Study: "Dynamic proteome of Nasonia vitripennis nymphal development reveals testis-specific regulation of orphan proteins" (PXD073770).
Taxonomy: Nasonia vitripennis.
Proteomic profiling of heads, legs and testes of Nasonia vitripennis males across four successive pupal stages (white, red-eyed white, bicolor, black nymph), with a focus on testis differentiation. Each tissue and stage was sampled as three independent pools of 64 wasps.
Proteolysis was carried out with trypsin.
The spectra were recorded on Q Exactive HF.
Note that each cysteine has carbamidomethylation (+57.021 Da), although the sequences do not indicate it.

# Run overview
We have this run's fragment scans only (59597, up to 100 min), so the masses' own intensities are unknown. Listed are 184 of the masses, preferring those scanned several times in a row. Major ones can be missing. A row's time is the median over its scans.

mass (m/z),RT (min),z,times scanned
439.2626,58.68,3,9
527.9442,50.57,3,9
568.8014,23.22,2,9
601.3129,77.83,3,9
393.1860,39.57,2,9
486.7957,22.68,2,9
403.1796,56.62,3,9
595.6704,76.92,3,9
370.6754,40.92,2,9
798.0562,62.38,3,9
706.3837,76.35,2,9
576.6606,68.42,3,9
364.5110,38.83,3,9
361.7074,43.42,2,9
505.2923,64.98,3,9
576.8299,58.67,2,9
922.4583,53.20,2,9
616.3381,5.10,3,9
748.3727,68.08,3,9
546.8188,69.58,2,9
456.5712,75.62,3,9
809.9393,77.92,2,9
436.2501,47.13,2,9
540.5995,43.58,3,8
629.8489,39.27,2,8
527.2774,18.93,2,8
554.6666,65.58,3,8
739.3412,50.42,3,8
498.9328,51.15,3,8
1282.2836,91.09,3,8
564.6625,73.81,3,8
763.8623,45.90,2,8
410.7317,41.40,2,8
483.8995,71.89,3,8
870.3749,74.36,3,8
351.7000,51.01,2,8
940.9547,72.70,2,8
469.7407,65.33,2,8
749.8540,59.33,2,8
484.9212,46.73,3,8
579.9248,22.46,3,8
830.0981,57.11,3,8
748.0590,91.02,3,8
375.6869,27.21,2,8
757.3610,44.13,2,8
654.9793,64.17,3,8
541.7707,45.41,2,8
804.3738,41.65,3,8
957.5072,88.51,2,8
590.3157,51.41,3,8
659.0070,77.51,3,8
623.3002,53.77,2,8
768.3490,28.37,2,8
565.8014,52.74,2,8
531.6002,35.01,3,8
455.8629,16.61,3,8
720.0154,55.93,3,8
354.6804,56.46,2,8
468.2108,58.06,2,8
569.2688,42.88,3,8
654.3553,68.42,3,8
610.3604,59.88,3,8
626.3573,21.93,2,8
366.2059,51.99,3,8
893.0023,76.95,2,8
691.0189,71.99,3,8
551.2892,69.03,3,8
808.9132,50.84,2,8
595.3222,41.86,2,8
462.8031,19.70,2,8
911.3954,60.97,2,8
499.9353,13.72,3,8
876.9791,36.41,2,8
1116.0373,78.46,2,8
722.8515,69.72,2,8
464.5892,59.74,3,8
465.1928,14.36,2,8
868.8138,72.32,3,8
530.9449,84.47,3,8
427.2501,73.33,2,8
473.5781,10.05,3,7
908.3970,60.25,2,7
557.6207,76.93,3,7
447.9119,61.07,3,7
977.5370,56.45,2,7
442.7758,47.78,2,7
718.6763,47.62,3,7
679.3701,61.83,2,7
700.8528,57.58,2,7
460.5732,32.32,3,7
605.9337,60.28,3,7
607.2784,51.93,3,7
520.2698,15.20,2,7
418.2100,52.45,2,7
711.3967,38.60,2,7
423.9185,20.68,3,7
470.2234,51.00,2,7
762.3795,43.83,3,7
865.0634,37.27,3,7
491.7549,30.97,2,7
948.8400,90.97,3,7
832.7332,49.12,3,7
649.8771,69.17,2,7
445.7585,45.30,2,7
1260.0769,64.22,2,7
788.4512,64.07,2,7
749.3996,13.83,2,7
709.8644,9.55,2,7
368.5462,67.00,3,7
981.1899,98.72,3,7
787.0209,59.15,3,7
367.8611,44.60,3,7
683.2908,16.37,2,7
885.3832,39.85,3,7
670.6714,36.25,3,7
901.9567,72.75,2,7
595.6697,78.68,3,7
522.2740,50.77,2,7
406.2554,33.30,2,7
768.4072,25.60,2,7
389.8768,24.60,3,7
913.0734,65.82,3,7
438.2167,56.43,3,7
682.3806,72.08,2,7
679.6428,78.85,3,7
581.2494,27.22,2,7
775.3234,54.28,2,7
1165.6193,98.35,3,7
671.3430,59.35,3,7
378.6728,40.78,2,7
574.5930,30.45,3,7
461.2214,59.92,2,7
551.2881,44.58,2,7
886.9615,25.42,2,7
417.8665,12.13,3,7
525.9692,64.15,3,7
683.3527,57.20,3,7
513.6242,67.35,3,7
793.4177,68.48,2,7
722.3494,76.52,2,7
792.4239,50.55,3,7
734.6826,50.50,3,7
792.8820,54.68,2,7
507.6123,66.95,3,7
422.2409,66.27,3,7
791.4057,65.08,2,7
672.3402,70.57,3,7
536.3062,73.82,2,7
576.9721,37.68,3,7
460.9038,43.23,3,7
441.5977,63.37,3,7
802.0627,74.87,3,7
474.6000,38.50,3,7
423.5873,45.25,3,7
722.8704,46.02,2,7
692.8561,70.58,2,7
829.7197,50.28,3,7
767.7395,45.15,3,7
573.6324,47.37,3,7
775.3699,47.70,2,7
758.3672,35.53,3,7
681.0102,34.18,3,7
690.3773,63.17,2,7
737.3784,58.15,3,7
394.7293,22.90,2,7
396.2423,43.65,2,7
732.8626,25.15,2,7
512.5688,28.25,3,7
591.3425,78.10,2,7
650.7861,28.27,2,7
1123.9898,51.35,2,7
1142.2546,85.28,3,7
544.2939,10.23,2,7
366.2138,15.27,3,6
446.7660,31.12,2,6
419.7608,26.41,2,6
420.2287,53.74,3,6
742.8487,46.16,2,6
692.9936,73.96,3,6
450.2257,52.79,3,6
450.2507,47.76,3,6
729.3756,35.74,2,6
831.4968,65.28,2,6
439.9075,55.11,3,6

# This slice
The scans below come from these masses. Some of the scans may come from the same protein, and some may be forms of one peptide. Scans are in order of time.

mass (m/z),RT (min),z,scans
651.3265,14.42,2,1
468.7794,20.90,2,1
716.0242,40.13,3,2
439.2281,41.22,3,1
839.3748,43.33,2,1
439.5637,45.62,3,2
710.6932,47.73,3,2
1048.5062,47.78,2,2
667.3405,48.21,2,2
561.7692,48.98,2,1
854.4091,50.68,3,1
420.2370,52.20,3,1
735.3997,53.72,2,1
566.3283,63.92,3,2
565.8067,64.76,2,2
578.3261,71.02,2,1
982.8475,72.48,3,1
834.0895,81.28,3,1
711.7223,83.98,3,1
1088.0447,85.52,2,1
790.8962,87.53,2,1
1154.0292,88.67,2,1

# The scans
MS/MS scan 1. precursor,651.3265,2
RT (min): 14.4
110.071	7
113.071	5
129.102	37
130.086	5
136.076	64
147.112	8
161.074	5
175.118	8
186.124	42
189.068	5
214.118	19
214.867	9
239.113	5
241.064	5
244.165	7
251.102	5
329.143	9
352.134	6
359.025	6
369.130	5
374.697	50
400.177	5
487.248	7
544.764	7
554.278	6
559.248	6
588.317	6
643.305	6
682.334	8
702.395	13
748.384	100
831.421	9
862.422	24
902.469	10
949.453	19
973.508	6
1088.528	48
What each peak is:
- 175.118: y(1)
- 186.124: a(2)
- 214.118: b(2)
- 329.143: b(3)
- 400.177: b(4)
- 487.248: y(9) 2+
- 544.764: y(10) 2+
- 702.395: y(6)
- 831.421: y(7)
- 902.469: y(8)
- 973.508: y(9)
- 1088.528: y(10)
Leading candidate: NVDAAEAAKQER
Conf.: very strong
Protein: ATP-dependent RNA helicase DDX42 (A0A7M7G581)
Likely also present: GMYSNPPNHGAR (2+, m/z 650.80): b(2) 189.068, b(3) 352.134, y(5) 554.278, y(7) 748.384, y(8) 862.422, y(9) 949.453

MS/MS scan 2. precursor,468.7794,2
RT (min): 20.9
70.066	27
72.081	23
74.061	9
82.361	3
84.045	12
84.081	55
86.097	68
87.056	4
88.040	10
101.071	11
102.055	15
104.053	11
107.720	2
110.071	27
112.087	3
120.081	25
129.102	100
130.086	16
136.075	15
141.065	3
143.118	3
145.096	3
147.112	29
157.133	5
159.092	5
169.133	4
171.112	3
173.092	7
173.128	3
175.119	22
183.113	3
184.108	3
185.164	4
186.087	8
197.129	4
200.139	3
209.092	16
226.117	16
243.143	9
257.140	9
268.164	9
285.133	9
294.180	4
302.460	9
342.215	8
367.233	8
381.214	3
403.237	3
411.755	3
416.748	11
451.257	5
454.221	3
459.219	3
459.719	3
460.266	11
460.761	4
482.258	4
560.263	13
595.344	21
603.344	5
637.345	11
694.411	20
What each peak is:
- 72.081: immonium V
- 74.061: immonium T
- 84.081: immonium K-NH3
- 86.097: immonium L/I
- 87.056: a(1)
- 120.081: immonium F
- 129.102: y(1)-H2O
- 130.086: y(1)-NH3
- 147.112: y(1)
- 226.117: b(2)-NH3
- 243.143: b(2)
- 294.180: y(2)
- 342.215: b(3)
- 381.214: y(3)
- 411.755: y(7) 2+
- 460.266: p-NH3 2+
- 482.258: y(4)
- 595.344: y(5)
- 694.411: y(6)
Leading candidate: NKVITSFK
Conf.: very strong
Protein: ATP-dependent RNA helicase DDX42 (A0A7M7G581)

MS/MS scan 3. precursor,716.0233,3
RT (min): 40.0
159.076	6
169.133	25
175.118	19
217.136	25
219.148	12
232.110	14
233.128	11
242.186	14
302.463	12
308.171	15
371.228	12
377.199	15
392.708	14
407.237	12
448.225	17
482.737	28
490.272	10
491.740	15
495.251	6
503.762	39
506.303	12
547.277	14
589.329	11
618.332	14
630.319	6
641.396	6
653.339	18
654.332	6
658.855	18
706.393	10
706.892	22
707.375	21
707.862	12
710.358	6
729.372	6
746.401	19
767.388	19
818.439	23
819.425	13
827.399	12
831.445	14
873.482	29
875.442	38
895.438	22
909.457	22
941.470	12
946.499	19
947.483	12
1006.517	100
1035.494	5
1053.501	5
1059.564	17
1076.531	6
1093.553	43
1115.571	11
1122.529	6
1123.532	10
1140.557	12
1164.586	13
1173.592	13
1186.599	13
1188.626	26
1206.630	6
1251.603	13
What each peak is:
- 159.076: SA internal
- 308.171: b(3)
- 377.199: y(3)
- 407.237: b(4)
- 448.225: b(9) 2+
- 482.737: b(10)-H2O 2+
- 491.740: b(10) 2+
- 495.251: y(8)-NH3 2+
- 503.762: y(8) 2+
- 506.303: b(5)
- 547.277: y(9) 2+
- 618.332: y(5)
- 630.319: PYQQL internal
- 653.339: b(6)
- 710.358: b(7)
- 729.372: y(6)-NH3
- 746.401: y(6)
- 767.388: b(8)
- 831.445: b(9)-CH4SO
- 895.438: b(9)
- 909.457: y(7)
- 1006.517: y(8)
- 1035.494: b(11)-H2O
- 1053.501: b(11)
- 1076.531: y(9)-NH3
- 1093.553: y(9)
- 1122.529: b(12)-H2O
- 1123.532: b(12)-NH3
- 1140.557: b(12)
- 1164.586: y(10)
- 1173.592: b(13)-CH4SO
- 1251.603: y(11)
Leading candidate: LGHVVM[+15.9949]GGQSASPYQQLTEK
Conf.: very strong
Protein: Eukaryotic translation initiation factor 3 subunit E (A0A7M7G5Q9)

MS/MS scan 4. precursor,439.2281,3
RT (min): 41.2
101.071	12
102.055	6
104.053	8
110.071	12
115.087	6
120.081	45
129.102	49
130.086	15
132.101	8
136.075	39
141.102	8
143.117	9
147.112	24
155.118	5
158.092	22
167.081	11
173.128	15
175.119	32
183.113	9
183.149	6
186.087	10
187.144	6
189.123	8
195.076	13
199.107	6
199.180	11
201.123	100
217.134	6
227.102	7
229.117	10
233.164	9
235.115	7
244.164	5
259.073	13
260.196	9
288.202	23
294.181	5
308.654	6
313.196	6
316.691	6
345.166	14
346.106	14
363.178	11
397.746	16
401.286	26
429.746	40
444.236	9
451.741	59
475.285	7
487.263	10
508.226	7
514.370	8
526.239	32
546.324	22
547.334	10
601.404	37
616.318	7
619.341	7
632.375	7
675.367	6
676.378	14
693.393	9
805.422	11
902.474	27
What each peak is:
- 102.055: immonium E
- 104.053: immonium M
- 158.092: y(1)-NH3
- 175.119: y(1)
- 201.123: a(2)
- 229.117: b(2)
- 288.202: y(2)
- 451.741: y(7) 2+
- 487.263: y(8) 2+
- 547.334: y(4)
- 676.378: y(5)
- 805.422: y(6)
- 902.474: y(7)
Leading candidate: DINAPEEMKIR
Conf.: very strong
Protein: Eukaryotic translation initiation factor 3 subunit E (A0A7M7G5Q9)

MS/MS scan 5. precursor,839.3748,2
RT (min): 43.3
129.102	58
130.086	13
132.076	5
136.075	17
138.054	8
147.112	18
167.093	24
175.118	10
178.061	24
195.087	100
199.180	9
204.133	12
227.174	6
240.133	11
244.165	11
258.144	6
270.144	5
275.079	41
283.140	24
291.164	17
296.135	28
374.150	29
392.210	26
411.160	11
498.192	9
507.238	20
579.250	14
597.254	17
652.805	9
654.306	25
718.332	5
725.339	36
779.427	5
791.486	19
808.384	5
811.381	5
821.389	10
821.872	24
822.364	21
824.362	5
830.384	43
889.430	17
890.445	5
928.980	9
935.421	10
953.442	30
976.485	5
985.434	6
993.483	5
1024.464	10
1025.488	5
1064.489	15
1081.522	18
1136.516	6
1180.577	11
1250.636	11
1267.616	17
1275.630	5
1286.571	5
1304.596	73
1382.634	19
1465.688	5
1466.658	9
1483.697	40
What each peak is:
- 129.102: y(1)-H2O
- 130.086: y(1)-NH3
- 147.112: y(1)
- 204.133: y(2)
- 275.079: b(2)
- 374.150: b(3)
- 652.805: y(12) 2+
- 830.384: p-H2O 2+
- 889.430: y(8)
- 976.485: y(9)
- 1136.516: y(10)
- 1286.571: y(12)-H2O
- 1304.596: y(12)
Leading candidate: NCVPACSPSLEVCGK
Conf.: very strong
Protein: Dumpy (A0A7M7QVF9)

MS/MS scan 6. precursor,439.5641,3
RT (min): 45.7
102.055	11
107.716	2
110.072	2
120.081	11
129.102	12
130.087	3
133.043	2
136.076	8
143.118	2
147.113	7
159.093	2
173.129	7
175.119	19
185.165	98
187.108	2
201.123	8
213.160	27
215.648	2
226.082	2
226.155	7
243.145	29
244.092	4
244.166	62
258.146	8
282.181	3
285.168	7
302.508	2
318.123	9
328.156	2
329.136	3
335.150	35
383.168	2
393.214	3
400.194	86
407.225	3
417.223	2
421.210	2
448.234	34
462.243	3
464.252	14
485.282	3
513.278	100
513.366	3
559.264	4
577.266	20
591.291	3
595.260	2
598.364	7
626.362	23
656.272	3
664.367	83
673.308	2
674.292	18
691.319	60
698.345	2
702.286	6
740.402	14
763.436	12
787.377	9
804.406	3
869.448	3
What each peak is:
- 102.055: immonium E
- 133.043: immonium C(cam)
- 175.119: y(1)
- 244.092: QD internal
- 285.168: b(2)
- 318.123: y(2)-NH3
- 335.150: y(2)
- 383.168: b(3)-NH3
- 400.194: b(3)
- 448.234: y(3)
- 485.282: a(4)
- 513.278: b(4)
- 559.264: y(4)-H2O
- 598.364: a(5)
- 626.362: b(5)
- 673.308: y(5)-H2O
- 674.292: y(5)-NH3
- 691.319: y(5)
- 740.402: b(6)
- 787.377: y(6)-NH3
- 804.406: y(6)
- 869.448: b(7)
Leading candidate: RQDILNELCR
Conf.: very strong
Protein: Eukaryotic translation initiation factor 3 subunit E (A0A7M7G5Q9)

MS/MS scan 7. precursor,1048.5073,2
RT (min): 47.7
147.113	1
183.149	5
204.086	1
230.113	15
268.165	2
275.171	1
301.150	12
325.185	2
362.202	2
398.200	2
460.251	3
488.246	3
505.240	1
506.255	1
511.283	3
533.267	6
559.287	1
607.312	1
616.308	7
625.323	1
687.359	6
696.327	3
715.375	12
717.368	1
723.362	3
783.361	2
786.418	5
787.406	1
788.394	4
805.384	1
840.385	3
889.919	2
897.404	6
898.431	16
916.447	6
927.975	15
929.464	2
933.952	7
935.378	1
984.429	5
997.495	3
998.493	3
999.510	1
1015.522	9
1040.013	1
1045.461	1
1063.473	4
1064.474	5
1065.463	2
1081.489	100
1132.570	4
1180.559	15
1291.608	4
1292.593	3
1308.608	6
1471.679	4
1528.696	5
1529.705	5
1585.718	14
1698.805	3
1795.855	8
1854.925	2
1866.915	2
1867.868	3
What each peak is:
- 147.113: y(1)
- 230.113: b(2)
- 268.165: PIG internal
- 275.171: y(3)
- 301.150: b(3)
- 325.185: QVP internal
- 362.202: y(4)
- 398.200: b(4)
- 488.246: YQVP internal
- 511.283: b(5)
- 533.267: y(6)
- 607.312: b(7)-H2O
- 616.308: PIGGYQ internal
- 625.323: b(7)
- 696.327: y(7)
- 783.361: y(8)
- 788.394: b(8)
- 840.385: y(9)
- 889.919: y(19)-NH3 2+
- 897.404: y(10)
- 898.431: y(19) 2+
- 916.447: b(9)
- 933.952: y(20) 2+
- 984.429: y(11)
- 998.493: b(10)-NH3
- 1015.522: b(10)
- 1063.473: y(12)-H2O
- 1064.474: y(12)-NH3
- 1081.489: y(12)
- 1180.559: y(13)
- 1308.608: y(14)
- 1471.679: y(15)
- 1528.696: y(16)
- 1529.705: y(16) 13C
- 1585.718: y(17)
- 1698.805: y(18)
- 1795.855: y(19)
- 1866.915: y(20)
Leading candidate: TQAPIGGYQVPSGGSYGNSGAK
Conf.: very strong
Protein: Uncharacterized protein (A0A7M7LV63)

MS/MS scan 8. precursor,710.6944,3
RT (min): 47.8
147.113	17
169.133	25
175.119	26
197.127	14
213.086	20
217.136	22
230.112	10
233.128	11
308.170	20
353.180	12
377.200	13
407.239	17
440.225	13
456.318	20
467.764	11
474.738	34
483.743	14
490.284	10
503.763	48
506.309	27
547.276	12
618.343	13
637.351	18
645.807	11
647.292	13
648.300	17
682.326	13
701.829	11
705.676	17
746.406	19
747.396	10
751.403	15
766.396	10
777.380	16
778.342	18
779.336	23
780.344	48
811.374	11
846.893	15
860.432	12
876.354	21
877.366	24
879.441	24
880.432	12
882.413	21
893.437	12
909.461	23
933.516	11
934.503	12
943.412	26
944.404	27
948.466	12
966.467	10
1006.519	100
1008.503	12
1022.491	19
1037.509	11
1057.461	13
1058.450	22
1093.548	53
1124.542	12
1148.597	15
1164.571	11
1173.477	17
Compared with scan 3, the neutral mass is about 15.99 Da lighter. Shared peaks include that scan's y(5), y(6), y(7), y(8), y(8) 2+, y(9), y(9) 2+ and y(10). Moved by the same mass, divided by the ion's charge: scan 3's b(6) to 637.351, b(8) to 751.403, b(9) to 879.441, b(9) 2+ to 440.225, b(10) 2+ to 483.743.
What each peak is:
- 147.113: y(1)
- 308.170: b(3)
- 377.200: y(3)
- 407.239: b(4)
- 440.225: b(9) 2+
- 474.738: b(10)-H2O 2+
- 483.743: b(10) 2+
- 490.284: y(4)
- 503.763: y(8) 2+
- 506.309: b(5)
- 547.276: y(9) 2+
- 618.343: y(5)
- 637.351: b(6)
- 746.406: y(6)
- 751.403: b(8)
- 879.441: b(9)
- 909.461: y(7)
- 948.466: b(10)-H2O
- 966.467: b(10)
- 1006.519: y(8)
- 1037.509: b(11)
- 1093.548: y(9)
- 1124.542: b(12)
- 1164.571: y(10)
Leading candidate: LGHVVMGGQSASPYQQLTEK
Conf.: very strong
Protein: Eukaryotic translation initiation factor 3 subunit E (A0A7M7G5Q9)

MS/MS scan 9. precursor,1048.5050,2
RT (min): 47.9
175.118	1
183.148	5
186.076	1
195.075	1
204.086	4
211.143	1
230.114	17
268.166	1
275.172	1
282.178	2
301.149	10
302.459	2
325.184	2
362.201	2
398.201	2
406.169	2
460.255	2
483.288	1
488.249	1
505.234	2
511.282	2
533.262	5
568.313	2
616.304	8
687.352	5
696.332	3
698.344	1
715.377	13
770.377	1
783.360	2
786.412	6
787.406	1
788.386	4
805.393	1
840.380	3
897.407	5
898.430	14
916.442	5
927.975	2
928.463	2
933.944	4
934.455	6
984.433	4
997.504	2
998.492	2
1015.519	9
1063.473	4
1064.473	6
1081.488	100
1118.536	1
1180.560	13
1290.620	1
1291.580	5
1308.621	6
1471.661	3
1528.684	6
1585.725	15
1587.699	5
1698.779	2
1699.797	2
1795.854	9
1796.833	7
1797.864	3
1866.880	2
Same precursor as scan 7 and at about the same time. Shared peaks include scan 7's y(15), y(16), y(17), y(18), y(19), y(19) 2+, y(20) and y(20) 2+.
What each peak is:
- 183.148: PI-CO internal
- 211.143: PI internal
- 230.114: b(2)
- 268.166: PIG internal
- 275.172: y(3)
- 282.178: API internal
- 301.149: b(3)
- 325.184: QVP internal
- 362.201: y(4)
- 398.201: b(4)
- 406.169: GGYQ internal
- 483.288: a(5)
- 488.249: YQVP internal
- 511.282: b(5)
- 533.262: y(6)
- 568.313: b(6)
- 616.304: PIGGYQ internal
- 696.332: y(7)
- 770.377: b(8)-H2O
- 783.360: y(8)
- 788.386: b(8)
- 840.380: y(9)
- 897.407: y(10)
- 898.430: y(19) 2+
- 916.442: b(9)
- 933.944: y(20) 2+
- 984.433: y(11)
- 997.504: b(10)-H2O
- 998.492: b(10)-NH3
- 1015.519: b(10)
- 1063.473: y(12)-H2O
- 1064.473: y(12)-NH3
- 1081.488: y(12)
- 1180.560: y(13)
- 1290.620: y(14)-H2O
- 1291.580: y(14)-NH3
- 1308.621: y(14)
- 1471.661: y(15)
- 1528.684: y(16)
- 1585.725: y(17)
- 1698.779: y(18)
- 1795.854: y(19)
- 1866.880: y(20)
Leading candidate: TQAPIGGYQVPSGGSYGNSGAK
Conf.: very strong
Protein: Uncharacterized protein (A0A7M7LV63)

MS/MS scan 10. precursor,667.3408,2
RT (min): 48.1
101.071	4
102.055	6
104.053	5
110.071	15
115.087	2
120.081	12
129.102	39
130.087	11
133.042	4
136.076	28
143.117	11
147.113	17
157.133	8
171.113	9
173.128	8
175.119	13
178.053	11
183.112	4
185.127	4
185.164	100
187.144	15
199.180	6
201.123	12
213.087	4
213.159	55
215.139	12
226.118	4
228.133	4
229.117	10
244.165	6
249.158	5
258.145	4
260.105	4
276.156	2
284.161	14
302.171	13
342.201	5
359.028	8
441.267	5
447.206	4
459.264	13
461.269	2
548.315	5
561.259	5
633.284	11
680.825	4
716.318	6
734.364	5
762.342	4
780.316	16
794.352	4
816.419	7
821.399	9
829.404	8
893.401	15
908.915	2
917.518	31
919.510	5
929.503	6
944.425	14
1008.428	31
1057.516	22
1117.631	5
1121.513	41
What each peak is:
- 102.055: immonium E
- 104.053: immonium M
- 129.102: y(1)-H2O
- 130.087: y(1)-NH3
- 147.113: y(1)
- 185.164: a(2)
- 201.123: LD-CO internal
- 213.159: b(2)
- 229.117: LD internal
- 258.145: y(2)-H2O
- 276.156: y(2)
- 342.201: ILD internal
- 441.267: b(4)
- 447.206: y(7) 2+
- 561.259: y(9) 2+
- 633.284: y(5)
- 716.318: y(6)-CH4SO
- 780.316: y(6)
- 829.404: y(7)-CH4SO
- 893.401: y(7)
- 944.425: y(8)-CH4SO
- 1008.428: y(8)
- 1057.516: y(9)-CH4SO
- 1121.513: y(9)
Leading candidate: VILDLM[+15.9949]NNEEK
Conf.: strong
Protein: Eukaryotic translation initiation factor 3 subunit E (A0A7M7G5Q9)

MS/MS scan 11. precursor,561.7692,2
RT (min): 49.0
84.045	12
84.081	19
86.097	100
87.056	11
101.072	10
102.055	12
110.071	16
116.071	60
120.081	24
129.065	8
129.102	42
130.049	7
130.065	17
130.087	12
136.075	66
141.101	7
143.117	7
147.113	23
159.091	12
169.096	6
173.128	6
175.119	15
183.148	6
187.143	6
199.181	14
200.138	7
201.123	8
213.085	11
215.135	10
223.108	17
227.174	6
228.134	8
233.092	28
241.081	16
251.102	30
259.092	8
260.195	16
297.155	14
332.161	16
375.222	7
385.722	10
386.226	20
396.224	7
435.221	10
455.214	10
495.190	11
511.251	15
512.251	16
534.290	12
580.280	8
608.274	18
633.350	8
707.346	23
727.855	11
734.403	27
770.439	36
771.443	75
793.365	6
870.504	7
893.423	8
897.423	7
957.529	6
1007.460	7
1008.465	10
What each peak is:
- 84.045: immonium Q-NH3
- 86.097: immonium L/I
- 87.056: a(1)
- 101.072: immonium Q
- 110.071: immonium H
- 116.071: y(1)
- 159.091: immonium W
- 213.085: y(2)-NH3
- 495.190: b(4)
- 580.280: a(5)
- 608.274: b(5)
- 707.346: b(6)
- 893.423: b(7)
- 1007.460: b(8)
- 1008.465: y(8)
Leading candidate: NQDHIVWNP
Conf.: very strong
Protein: Eukaryotic translation initiation factor 3 subunit E (A0A7M7G5Q9)

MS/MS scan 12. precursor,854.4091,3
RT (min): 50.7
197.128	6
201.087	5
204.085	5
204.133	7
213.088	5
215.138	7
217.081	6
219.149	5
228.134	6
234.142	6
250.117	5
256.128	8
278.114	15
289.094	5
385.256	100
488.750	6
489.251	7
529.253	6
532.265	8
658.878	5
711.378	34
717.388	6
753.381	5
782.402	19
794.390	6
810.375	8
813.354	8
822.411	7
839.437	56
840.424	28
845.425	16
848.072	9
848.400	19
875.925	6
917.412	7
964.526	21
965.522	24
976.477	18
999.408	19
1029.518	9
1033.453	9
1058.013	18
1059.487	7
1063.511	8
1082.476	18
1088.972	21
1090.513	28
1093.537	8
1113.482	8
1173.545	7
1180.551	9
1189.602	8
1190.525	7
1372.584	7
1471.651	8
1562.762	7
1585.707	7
What each peak is:
- 289.094: b(3)
- 385.256: y(3)
- 488.750: y(9) 2+
- 489.251: y(9) 2+ 13C
- 711.378: y(6)
- 782.402: y(7)
- 822.411: y(8)-NH3
- 839.437: y(8)
- 848.400: p-H2O 3+
- 917.412: b(18)-NH3 2+
- 976.477: y(9)
- 999.408: b(10)
- 1029.518: y(18) 2+
- 1058.013: y(19) 2+
- 1088.972: b(21) 2+
- 1090.513: y(10)
- 1093.537: y(20) 2+
- 1189.602: y(11)
- 1372.584: b(13)
- 1471.651: b(14)
- 1562.762: y(14)
- 1585.707: b(15)
Leading candidate: GCASAGPHFNPYLVNHGAPNDPLR
Conf.: very strong
Protein: superoxide dismutase (A0A7M7HAM1)

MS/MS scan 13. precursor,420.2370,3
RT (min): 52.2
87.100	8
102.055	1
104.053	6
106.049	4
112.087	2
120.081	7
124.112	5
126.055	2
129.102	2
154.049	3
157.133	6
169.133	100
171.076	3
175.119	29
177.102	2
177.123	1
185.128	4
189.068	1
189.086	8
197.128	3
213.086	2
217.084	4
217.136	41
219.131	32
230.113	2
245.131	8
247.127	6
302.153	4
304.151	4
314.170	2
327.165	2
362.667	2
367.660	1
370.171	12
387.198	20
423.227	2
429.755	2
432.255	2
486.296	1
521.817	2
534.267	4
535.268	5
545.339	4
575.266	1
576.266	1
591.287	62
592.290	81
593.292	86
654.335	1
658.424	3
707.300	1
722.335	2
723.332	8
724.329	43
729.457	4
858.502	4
What each peak is:
- 102.055: immonium E
- 112.087: immonium R-NH3
- 129.102: y(1)-H2O
- 189.086: a(2)
- 217.084: b(2)
- 429.755: y(7) 2+
- 432.255: y(3)
- 486.296: y(8) 2+
- 521.817: y(9) 2+
- 545.339: y(4)
- 658.424: y(5)
- 729.457: y(6)
- 858.502: y(7)
Leading candidate: SEALEALIERK
Conf.: strong
Protein: Eukaryotic translation initiation factor 3 subunit E (A0A7M7G5Q9)

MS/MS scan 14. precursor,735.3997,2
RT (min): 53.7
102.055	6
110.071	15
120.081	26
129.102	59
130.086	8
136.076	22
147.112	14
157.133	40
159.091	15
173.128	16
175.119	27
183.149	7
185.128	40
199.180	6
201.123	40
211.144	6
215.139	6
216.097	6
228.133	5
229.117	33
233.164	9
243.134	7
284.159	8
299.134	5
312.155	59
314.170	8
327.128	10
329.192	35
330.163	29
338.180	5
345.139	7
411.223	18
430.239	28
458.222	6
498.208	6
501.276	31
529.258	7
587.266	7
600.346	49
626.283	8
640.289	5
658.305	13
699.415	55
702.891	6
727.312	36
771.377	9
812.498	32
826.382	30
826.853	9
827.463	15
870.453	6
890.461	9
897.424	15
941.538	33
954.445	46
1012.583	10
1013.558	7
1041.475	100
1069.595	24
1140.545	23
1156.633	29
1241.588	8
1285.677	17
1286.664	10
What each peak is:
- 102.055: immonium E
- 157.133: a(2)
- 175.119: y(1)
- 185.128: b(2)
- 216.097: SGA internal
- 314.170: b(3)
- 329.192: y(3)
- 345.139: ESGA internal
- 430.239: y(4)
- 458.222: b(5)
- 501.276: y(5)
- 529.258: b(6)
- 600.346: y(6)
- 640.289: b(7)-H2O
- 658.305: b(7)
- 699.415: y(7)
- 771.377: b(8)
- 812.498: y(8)
- 870.453: b(9)
- 941.538: y(9)
- 1012.583: y(10)
- 1069.595: y(11)
- 1156.633: y(12)
- 1285.677: y(13)
Leading candidate: ALESGAEIVVATPGR
Conf.: very strong
Protein: ATP-dependent RNA helicase DDX42 (A0A7M7G581)
Likely also present: DLTVSGAVTQCYR (2+, m/z 735.35): b(2) 229.117, b(3) 330.163, y(2) 338.180, y(3) 498.208, y(5) 727.312, y(6) 826.382, y(7) 897.424, y(8) 954.445, y(9) 1041.475, y(10) 1140.545, y(11) 1241.588

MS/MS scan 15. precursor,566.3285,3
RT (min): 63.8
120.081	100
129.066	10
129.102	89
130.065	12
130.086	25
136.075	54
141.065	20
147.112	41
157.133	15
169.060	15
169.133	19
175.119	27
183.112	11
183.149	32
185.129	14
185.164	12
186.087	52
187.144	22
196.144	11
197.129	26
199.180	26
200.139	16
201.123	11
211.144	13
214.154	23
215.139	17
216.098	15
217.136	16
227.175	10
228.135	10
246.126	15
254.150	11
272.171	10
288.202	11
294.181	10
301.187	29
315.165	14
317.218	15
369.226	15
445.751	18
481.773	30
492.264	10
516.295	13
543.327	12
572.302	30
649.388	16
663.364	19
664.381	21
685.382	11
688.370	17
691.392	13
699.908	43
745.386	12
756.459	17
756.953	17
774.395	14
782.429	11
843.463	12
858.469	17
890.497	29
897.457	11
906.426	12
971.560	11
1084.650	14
What each peak is:
- 120.081: immonium F
- 129.102: y(1)-H2O
- 130.086: y(1)-NH3
- 147.112: y(1)
- 169.060: b(2)-NH3
- 186.087: b(2)
- 315.165: TNV internal
- 317.218: y(3)
- 649.388: y(11) 2+
- 691.392: y(12)-NH3 2+
- 699.908: y(12) 2+
- 843.463: y(7)
- 971.560: y(8)
- 1084.650: y(9)
Leading candidate: ANITNVLKEHFIGLK
Conf.: very strong
Protein: PABS domain-containing protein (A0A7M7T745)

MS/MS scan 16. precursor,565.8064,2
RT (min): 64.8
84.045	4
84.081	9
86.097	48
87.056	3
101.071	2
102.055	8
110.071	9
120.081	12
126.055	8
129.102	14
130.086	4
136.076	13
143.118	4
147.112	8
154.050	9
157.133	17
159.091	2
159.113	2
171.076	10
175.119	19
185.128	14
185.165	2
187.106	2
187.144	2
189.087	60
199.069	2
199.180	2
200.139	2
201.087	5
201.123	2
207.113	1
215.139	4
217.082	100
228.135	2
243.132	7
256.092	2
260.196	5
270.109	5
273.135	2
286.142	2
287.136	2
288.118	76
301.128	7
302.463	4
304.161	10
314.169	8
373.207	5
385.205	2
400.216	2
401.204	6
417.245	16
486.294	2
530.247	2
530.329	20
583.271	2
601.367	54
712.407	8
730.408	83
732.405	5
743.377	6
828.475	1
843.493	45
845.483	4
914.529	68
Against scan 13, the neutral mass is about 128.09 Da lighter. The peaks in common include scan 13's b(2). Shifted by that mass: that scan's y(3) to 304.161 (y(2) here), y(4) to 417.245 (y(3) here), y(5) to 530.329 (y(4) here), y(6) to 601.367 (y(5) here), y(7) to 730.408 (y(6) here).
What each peak is:
- 84.045: immonium E-H2O
- 86.097: immonium L/I
- 102.055: immonium E
- 157.133: AL-CO internal
- 175.119: y(1)
- 185.128: AL internal
- 189.087: a(2)
- 199.069: b(2)-H2O
- 201.087: EA internal
- 215.139: LE-CO internal
- 217.082: b(2)
- 243.132: LE internal
- 270.109: b(3)-H2O
- 287.136: y(2)-NH3
- 288.118: b(3)
- 304.161: y(2)
- 314.169: EAL internal
- 373.207: a(4)
- 385.205: ALEA internal
- 400.216: y(3)-NH3
- 401.204: b(4)
- 417.245: y(3)
- 530.247: b(5)
- 530.329: y(4)
- 583.271: b(6)-H2O
- 601.367: y(5)
- 730.408: y(6)
- 843.493: y(7)
- 914.529: y(8)
Leading candidate: SEALEALIER
Conf.: very strong
Protein: Eukaryotic translation initiation factor 3 subunit E (A0A7M7G5Q9)

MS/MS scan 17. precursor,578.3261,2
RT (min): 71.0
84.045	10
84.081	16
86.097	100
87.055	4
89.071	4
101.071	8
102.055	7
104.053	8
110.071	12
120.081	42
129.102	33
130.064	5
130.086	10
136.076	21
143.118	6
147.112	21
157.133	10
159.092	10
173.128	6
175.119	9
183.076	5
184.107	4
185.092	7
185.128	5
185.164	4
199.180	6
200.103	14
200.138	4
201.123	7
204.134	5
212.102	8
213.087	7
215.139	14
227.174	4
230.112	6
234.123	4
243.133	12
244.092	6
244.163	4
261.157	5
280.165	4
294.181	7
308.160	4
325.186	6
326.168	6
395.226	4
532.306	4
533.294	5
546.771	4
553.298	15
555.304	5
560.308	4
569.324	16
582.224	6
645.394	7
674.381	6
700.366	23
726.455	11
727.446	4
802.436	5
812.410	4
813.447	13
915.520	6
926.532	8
What each peak is:
- 84.045: immonium Q-NH3
- 84.081: immonium K-NH3
- 86.097: immonium L/I
- 101.071: a(1)
- 120.081: immonium F
- 129.102: y(1)-H2O
- 130.086: y(1)-NH3
- 147.112: y(1)
- 199.180: LL-CO internal
- 212.102: b(2)-H2O
- 213.087: b(2)-NH3
- 215.139: TL internal
- 227.174: LL internal
- 230.112: b(2)
- 261.157: LF internal
- 294.181: y(2)
- 325.186: b(3)-H2O
- 326.168: b(3)-NH3
- 395.226: y(3)
- 553.298: y(5)
- 569.324: p-H2O 2+
- 700.366: y(6)
- 813.447: y(7)
- 926.532: y(8)
Leading candidate: QTLLFSATFK
Conf.: very strong
Protein: ATP-dependent RNA helicase DDX42 (A0A7M7G581)

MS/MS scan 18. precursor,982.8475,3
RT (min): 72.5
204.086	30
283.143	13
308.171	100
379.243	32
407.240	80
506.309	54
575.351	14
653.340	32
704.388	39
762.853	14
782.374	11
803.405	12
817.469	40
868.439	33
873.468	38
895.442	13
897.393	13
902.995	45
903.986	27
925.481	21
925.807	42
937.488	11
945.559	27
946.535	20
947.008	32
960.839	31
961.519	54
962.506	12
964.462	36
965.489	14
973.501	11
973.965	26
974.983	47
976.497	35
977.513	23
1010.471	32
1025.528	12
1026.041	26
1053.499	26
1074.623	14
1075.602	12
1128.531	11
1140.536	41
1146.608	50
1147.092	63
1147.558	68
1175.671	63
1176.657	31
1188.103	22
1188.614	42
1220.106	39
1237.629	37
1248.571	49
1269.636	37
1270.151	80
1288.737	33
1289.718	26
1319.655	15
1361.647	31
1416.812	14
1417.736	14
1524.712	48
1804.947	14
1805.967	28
What each peak is:
- 308.171: b(3)
- 379.243: a(4)
- 407.240: b(4)
- 506.309: b(5)
- 575.351: y(5)
- 653.340: b(6)
- 704.388: y(6)
- 817.469: y(7)
- 895.442: b(9)
- 902.995: y(15) 2+
- 937.488: y(16)-H2O 2+
- 945.559: y(8)
- 960.839: p-CH4SO 3+
- 964.462: b(10)-H2O
- 973.501: y(17)-NH3 2+
- 976.497: p-NH3 3+
- 1025.528: y(18) 2+
- 1053.499: b(11)
- 1074.623: y(9)
- 1140.536: b(12)
- 1146.608: y(21) 2+
- 1175.671: y(10)
- 1188.103: y(22)-CH4SO 2+
- 1188.614: y(22)-CH4SO 2+ 13C
- 1220.106: y(22) 2+
- 1269.636: y(23) 2+
- 1288.737: y(11)
- 1416.812: y(12)
- 1804.947: y(15)
Leading candidate: LGHVVM[+15.9949]GGQSASPYQQLTEKIETLSVR via the M+2 peak
Conf.: very strong
Protein: Eukaryotic translation initiation factor 3 subunit E (A0A7M7G5Q9)

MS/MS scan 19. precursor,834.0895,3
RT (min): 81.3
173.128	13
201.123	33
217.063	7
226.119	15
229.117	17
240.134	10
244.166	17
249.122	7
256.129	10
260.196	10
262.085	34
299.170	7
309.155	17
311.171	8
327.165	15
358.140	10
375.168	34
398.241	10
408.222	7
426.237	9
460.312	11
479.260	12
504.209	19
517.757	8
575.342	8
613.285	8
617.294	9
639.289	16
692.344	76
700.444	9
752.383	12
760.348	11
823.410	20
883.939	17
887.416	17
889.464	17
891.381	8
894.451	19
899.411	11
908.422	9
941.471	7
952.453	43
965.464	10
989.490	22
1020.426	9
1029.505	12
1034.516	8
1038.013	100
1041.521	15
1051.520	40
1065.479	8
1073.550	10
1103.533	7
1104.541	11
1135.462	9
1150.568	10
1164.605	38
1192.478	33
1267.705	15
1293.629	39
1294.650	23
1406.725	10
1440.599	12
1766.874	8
What each peak is:
- 173.128: a(2)
- 201.123: b(2)
- 226.119: GPA internal
- 240.134: b(3)-H2O
- 256.129: TGP internal
- 260.196: y(2)
- 309.155: PPN internal
- 311.171: NPV internal
- 327.165: TGPA internal
- 398.241: a(5)
- 408.222: b(5)-H2O
- 426.237: b(5)
- 460.312: y(4)
- 575.342: y(5)
- 823.410: b(17)-H2O 2+
- 883.939: y(16) 2+
- 894.451: y(8)
- 989.490: y(18) 2+
- 1029.505: y(19)-NH3 2+
- 1038.013: y(19) 2+
- 1041.521: y(9)
- 1150.568: y(22) 2+
- 1766.874: y(16)
Leading candidate: VTGPAPPNPVTSFGHFGFDDSLIK
Conf.: strong
Protein: ATP-dependent RNA helicase DDX42 (A0A7M7G581)

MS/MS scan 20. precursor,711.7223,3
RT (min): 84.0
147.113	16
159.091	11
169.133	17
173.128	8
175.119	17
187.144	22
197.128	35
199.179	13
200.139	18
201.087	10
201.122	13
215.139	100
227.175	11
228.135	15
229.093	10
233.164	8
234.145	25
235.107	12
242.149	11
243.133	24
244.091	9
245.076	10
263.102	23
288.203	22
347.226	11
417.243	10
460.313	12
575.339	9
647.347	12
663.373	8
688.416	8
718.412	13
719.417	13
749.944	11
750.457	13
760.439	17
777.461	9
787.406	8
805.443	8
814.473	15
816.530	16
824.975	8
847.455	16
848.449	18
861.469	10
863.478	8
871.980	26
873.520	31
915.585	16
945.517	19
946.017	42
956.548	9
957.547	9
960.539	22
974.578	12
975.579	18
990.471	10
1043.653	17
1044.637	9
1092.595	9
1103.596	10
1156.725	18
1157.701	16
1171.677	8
What each peak is:
- 147.113: y(1)
- 215.139: a(2)
- 234.145: y(2)
- 243.133: b(2)
- 347.226: y(3)
- 460.313: y(4)
- 575.339: y(5)
- 688.416: y(6)
- 749.944: y(13) 2+
- 814.473: y(14) 2+
- 871.980: y(15) 2+
- 915.585: y(8)
- 945.517: y(16) 2+
- 946.017: y(16) 2+ 13C
- 1043.653: y(9)
- 1156.725: y(10)
Leading candidate: EIFDENDLLQVKLDILSK via the M+1 peak
Conf.: very strong
Protein: Eukaryotic translation initiation factor 3 subunit E (A0A7M7G5Q9)

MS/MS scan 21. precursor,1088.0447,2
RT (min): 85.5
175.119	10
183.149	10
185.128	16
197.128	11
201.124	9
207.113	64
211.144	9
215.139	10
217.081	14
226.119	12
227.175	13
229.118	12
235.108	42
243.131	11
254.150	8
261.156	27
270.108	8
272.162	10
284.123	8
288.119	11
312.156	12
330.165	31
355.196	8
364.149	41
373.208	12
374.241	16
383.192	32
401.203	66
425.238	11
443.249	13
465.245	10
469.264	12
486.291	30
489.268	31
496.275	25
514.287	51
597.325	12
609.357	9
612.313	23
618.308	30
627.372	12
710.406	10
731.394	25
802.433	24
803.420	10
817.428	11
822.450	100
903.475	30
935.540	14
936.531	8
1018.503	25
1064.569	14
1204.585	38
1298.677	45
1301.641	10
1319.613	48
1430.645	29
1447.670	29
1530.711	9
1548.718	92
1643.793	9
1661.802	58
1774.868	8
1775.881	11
What each peak is:
- 185.128: b(2)
- 197.128: LT-H2O internal
- 201.124: DI-CO internal
- 215.139: LT internal
- 217.081: SE internal
- 227.175: IL internal
- 229.118: DI internal
- 254.150: b(3)-H2O
- 261.156: y(2)
- 270.108: ASE-H2O internal
- 272.162: b(3)
- 288.119: ASE internal
- 312.156: SEI-H2O internal
- 330.165: SEI internal
- 373.208: a(4)
- 374.241: y(3)
- 383.192: b(4)-H2O
- 401.203: b(4)
- 443.249: SEIL internal
- 486.291: a(5)
- 489.268: y(4)
- 496.275: b(5)-H2O
- 514.287: b(5)
- 609.357: b(6)-H2O
- 618.308: y(5)
- 627.372: b(6)
- 710.406: b(7)-H2O
- 731.394: y(6)
- 802.433: y(7)
- 903.475: y(8)
- 1018.503: y(9)
- 1204.585: y(10)
- 1319.613: y(11)
- 1430.645: y(12)-NH3
- 1447.670: y(12)
- 1530.711: y(13)-H2O
- 1548.718: y(13)
- 1643.793: y(14)-H2O
- 1661.802: y(14)
Leading candidate: LASEILTQDWDTALEDINK
Conf.: very strong
Protein: Eukaryotic translation initiation factor 3 subunit E (A0A7M7G5Q9)

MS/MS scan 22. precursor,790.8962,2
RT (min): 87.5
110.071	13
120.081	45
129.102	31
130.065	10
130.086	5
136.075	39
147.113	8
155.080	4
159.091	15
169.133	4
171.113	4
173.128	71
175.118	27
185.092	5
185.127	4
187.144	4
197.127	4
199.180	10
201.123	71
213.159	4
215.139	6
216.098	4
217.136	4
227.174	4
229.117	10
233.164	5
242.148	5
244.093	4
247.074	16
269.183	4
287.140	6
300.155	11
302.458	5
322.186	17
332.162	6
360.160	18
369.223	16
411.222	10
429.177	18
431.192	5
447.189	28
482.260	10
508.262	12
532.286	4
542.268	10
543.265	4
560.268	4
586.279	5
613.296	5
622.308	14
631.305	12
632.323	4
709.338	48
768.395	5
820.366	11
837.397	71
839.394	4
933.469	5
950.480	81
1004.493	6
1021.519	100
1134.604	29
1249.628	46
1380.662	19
What each peak is:
- 120.081: immonium F
- 159.091: immonium W
- 173.128: a(2)
- 175.118: y(1)
- 185.127: LA internal
- 201.123: b(2)
- 216.098: QS internal
- 229.117: DL internal
- 242.148: LQ internal
- 247.074: MD internal
- 300.155: DLA internal
- 322.186: y(2)
- 332.162: b(3)
- 360.160: LMD internal
- 429.177: b(4)-H2O
- 431.192: MDLA internal
- 447.189: b(4)
- 508.262: y(3)
- 542.268: b(5)-H2O
- 560.268: b(5)
- 613.296: b(6)-H2O
- 622.308: y(4)
- 631.305: b(6)
- 709.338: y(5)
- 820.366: y(6)-NH3
- 837.397: y(6)
- 950.480: y(7)
- 1004.493: y(8)-NH3
- 1021.519: y(8)
- 1134.604: y(9)
- 1249.628: y(10)
- 1380.662: y(11)
Leading candidate: SLMDLALQSNWFR
Conf.: very strong
Protein: ATP-dependent RNA helicase DDX42 (A0A7M7G581)

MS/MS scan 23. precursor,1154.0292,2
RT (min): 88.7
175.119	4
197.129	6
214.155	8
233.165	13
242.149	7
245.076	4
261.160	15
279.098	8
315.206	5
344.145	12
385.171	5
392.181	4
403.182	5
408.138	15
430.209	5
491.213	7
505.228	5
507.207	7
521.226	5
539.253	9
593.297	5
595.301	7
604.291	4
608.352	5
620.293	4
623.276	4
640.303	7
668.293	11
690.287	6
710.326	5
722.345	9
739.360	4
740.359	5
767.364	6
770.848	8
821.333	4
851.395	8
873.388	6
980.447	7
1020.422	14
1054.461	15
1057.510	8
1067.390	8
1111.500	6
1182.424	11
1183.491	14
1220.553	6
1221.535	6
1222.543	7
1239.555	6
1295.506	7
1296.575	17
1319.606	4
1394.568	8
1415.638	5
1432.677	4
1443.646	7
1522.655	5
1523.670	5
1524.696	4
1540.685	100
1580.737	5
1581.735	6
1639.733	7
What each peak is:
- 233.165: a(2)
- 261.160: b(2)
- 344.145: DEV internal
- 392.181: LYD internal
- 408.138: YDE internal
- 430.209: PGFQ internal
- 507.207: YDEV internal
- 521.226: LYDE internal
- 539.253: b(4)
- 640.303: a(5)
- 668.293: b(5)
- 767.364: b(6)
- 770.848: y(13) 2+
- 851.395: y(7)
- 980.447: y(8)
- 1111.500: y(9)
- 1221.535: y(10)-H2O
- 1222.543: y(10)-H2O 13C
- 1239.555: y(10)
- 1443.646: y(12)
- 1522.655: y(13)-H2O
- 1523.670: y(13)-NH3
- 1540.685: y(13)
- 1639.733: y(14)
Leading candidate: FLYDEVPGFQMEMMDDLVK
Conf.: strong
Protein: Eukaryotic translation initiation factor 3 subunit E (A0A7M7G5Q9)

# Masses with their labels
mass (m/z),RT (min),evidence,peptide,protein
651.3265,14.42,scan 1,NVDAAEAAKQER,ATP-dependent RNA helicase DDX42 (A0A7M7G581)
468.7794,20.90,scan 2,NKVITSFK,ATP-dependent RNA helicase DDX42 (A0A7M7G581)
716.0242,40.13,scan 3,LGHVVM[+15.9949]GGQSASPYQQLTEK,Eukaryotic translation initiation factor 3 subunit E (A0A7M7G5Q9)
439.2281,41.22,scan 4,DINAPEEMKIR,Eukaryotic translation initiation factor 3 subunit E (A0A7M7G5Q9)
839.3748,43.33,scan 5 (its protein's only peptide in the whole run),NCVPACSPSLEVCGK,Dumpy (A0A7M7QVF9) (rests on one peptide)
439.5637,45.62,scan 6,RQDILNELCR,Eukaryotic translation initiation factor 3 subunit E (A0A7M7G5Q9)
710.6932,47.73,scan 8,LGHVVMGGQSASPYQQLTEK,Eukaryotic translation initiation factor 3 subunit E (A0A7M7G5Q9)
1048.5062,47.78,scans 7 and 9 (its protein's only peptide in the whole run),TQAPIGGYQVPSGGSYGNSGAK,Uncharacterized protein (A0A7M7LV63) (rests on one peptide)
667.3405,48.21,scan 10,VILDLM[+15.9949]NNEEK,Eukaryotic translation initiation factor 3 subunit E (A0A7M7G5Q9)
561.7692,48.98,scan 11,NQDHIVWNP,Eukaryotic translation initiation factor 3 subunit E (A0A7M7G5Q9)
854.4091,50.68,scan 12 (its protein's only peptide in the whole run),GCASAGPHFNPYLVNHGAPNDPLR,superoxide dismutase (A0A7M7HAM1) (rests on one peptide)
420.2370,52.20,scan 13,SEALEALIERK,Eukaryotic translation initiation factor 3 subunit E (A0A7M7G5Q9)
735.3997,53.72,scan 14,ALESGAEIVVATPGR,ATP-dependent RNA helicase DDX42 (A0A7M7G581)
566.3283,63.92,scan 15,ANITNVLKEHFIGLK,PABS domain-containing protein (A0A7M7T745)
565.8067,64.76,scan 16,SEALEALIER,Eukaryotic translation initiation factor 3 subunit E (A0A7M7G5Q9)
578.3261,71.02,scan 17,QTLLFSATFK,ATP-dependent RNA helicase DDX42 (A0A7M7G581)
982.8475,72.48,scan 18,LGHVVM[+15.9949]GGQSASPYQQLTEKIETLSVR via the M+2 peak,Eukaryotic translation initiation factor 3 subunit E (A0A7M7G5Q9)
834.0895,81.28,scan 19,VTGPAPPNPVTSFGHFGFDDSLIK,ATP-dependent RNA helicase DDX42 (A0A7M7G581)
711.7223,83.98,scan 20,EIFDENDLLQVKLDILSK via the M+1 peak,Eukaryotic translation initiation factor 3 subunit E (A0A7M7G5Q9)
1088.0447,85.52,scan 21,LASEILTQDWDTALEDINK,Eukaryotic translation initiation factor 3 subunit E (A0A7M7G5Q9)
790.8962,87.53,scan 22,SLMDLALQSNWFR,ATP-dependent RNA helicase DDX42 (A0A7M7G581)
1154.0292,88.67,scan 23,FLYDEVPGFQMEMMDDLVK,Eukaryotic translation initiation factor 3 subunit E (A0A7M7G5Q9)

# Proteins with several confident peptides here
- Scans 1, 2, 14, 17, 19 and 22: 6 peptides of ATP-dependent RNA helicase DDX42 (A0A7M7G581). These scans cover residues 245-268, 374-388, 435-444, 541-548, 630-642 and 773-784 of its 793 residues.
- Scans 3, 4, 6, 8, 10, 11, 13, 16, 18, 20, 21 and 23: 11 peptides of Eukaryotic translation initiation factor 3 subunit E (A0A7M7G5Q9). These scans cover residues 30-47, 64-84, 91-101, 117-135, 175-193, 388-425 and 430-438 of its 438 residues.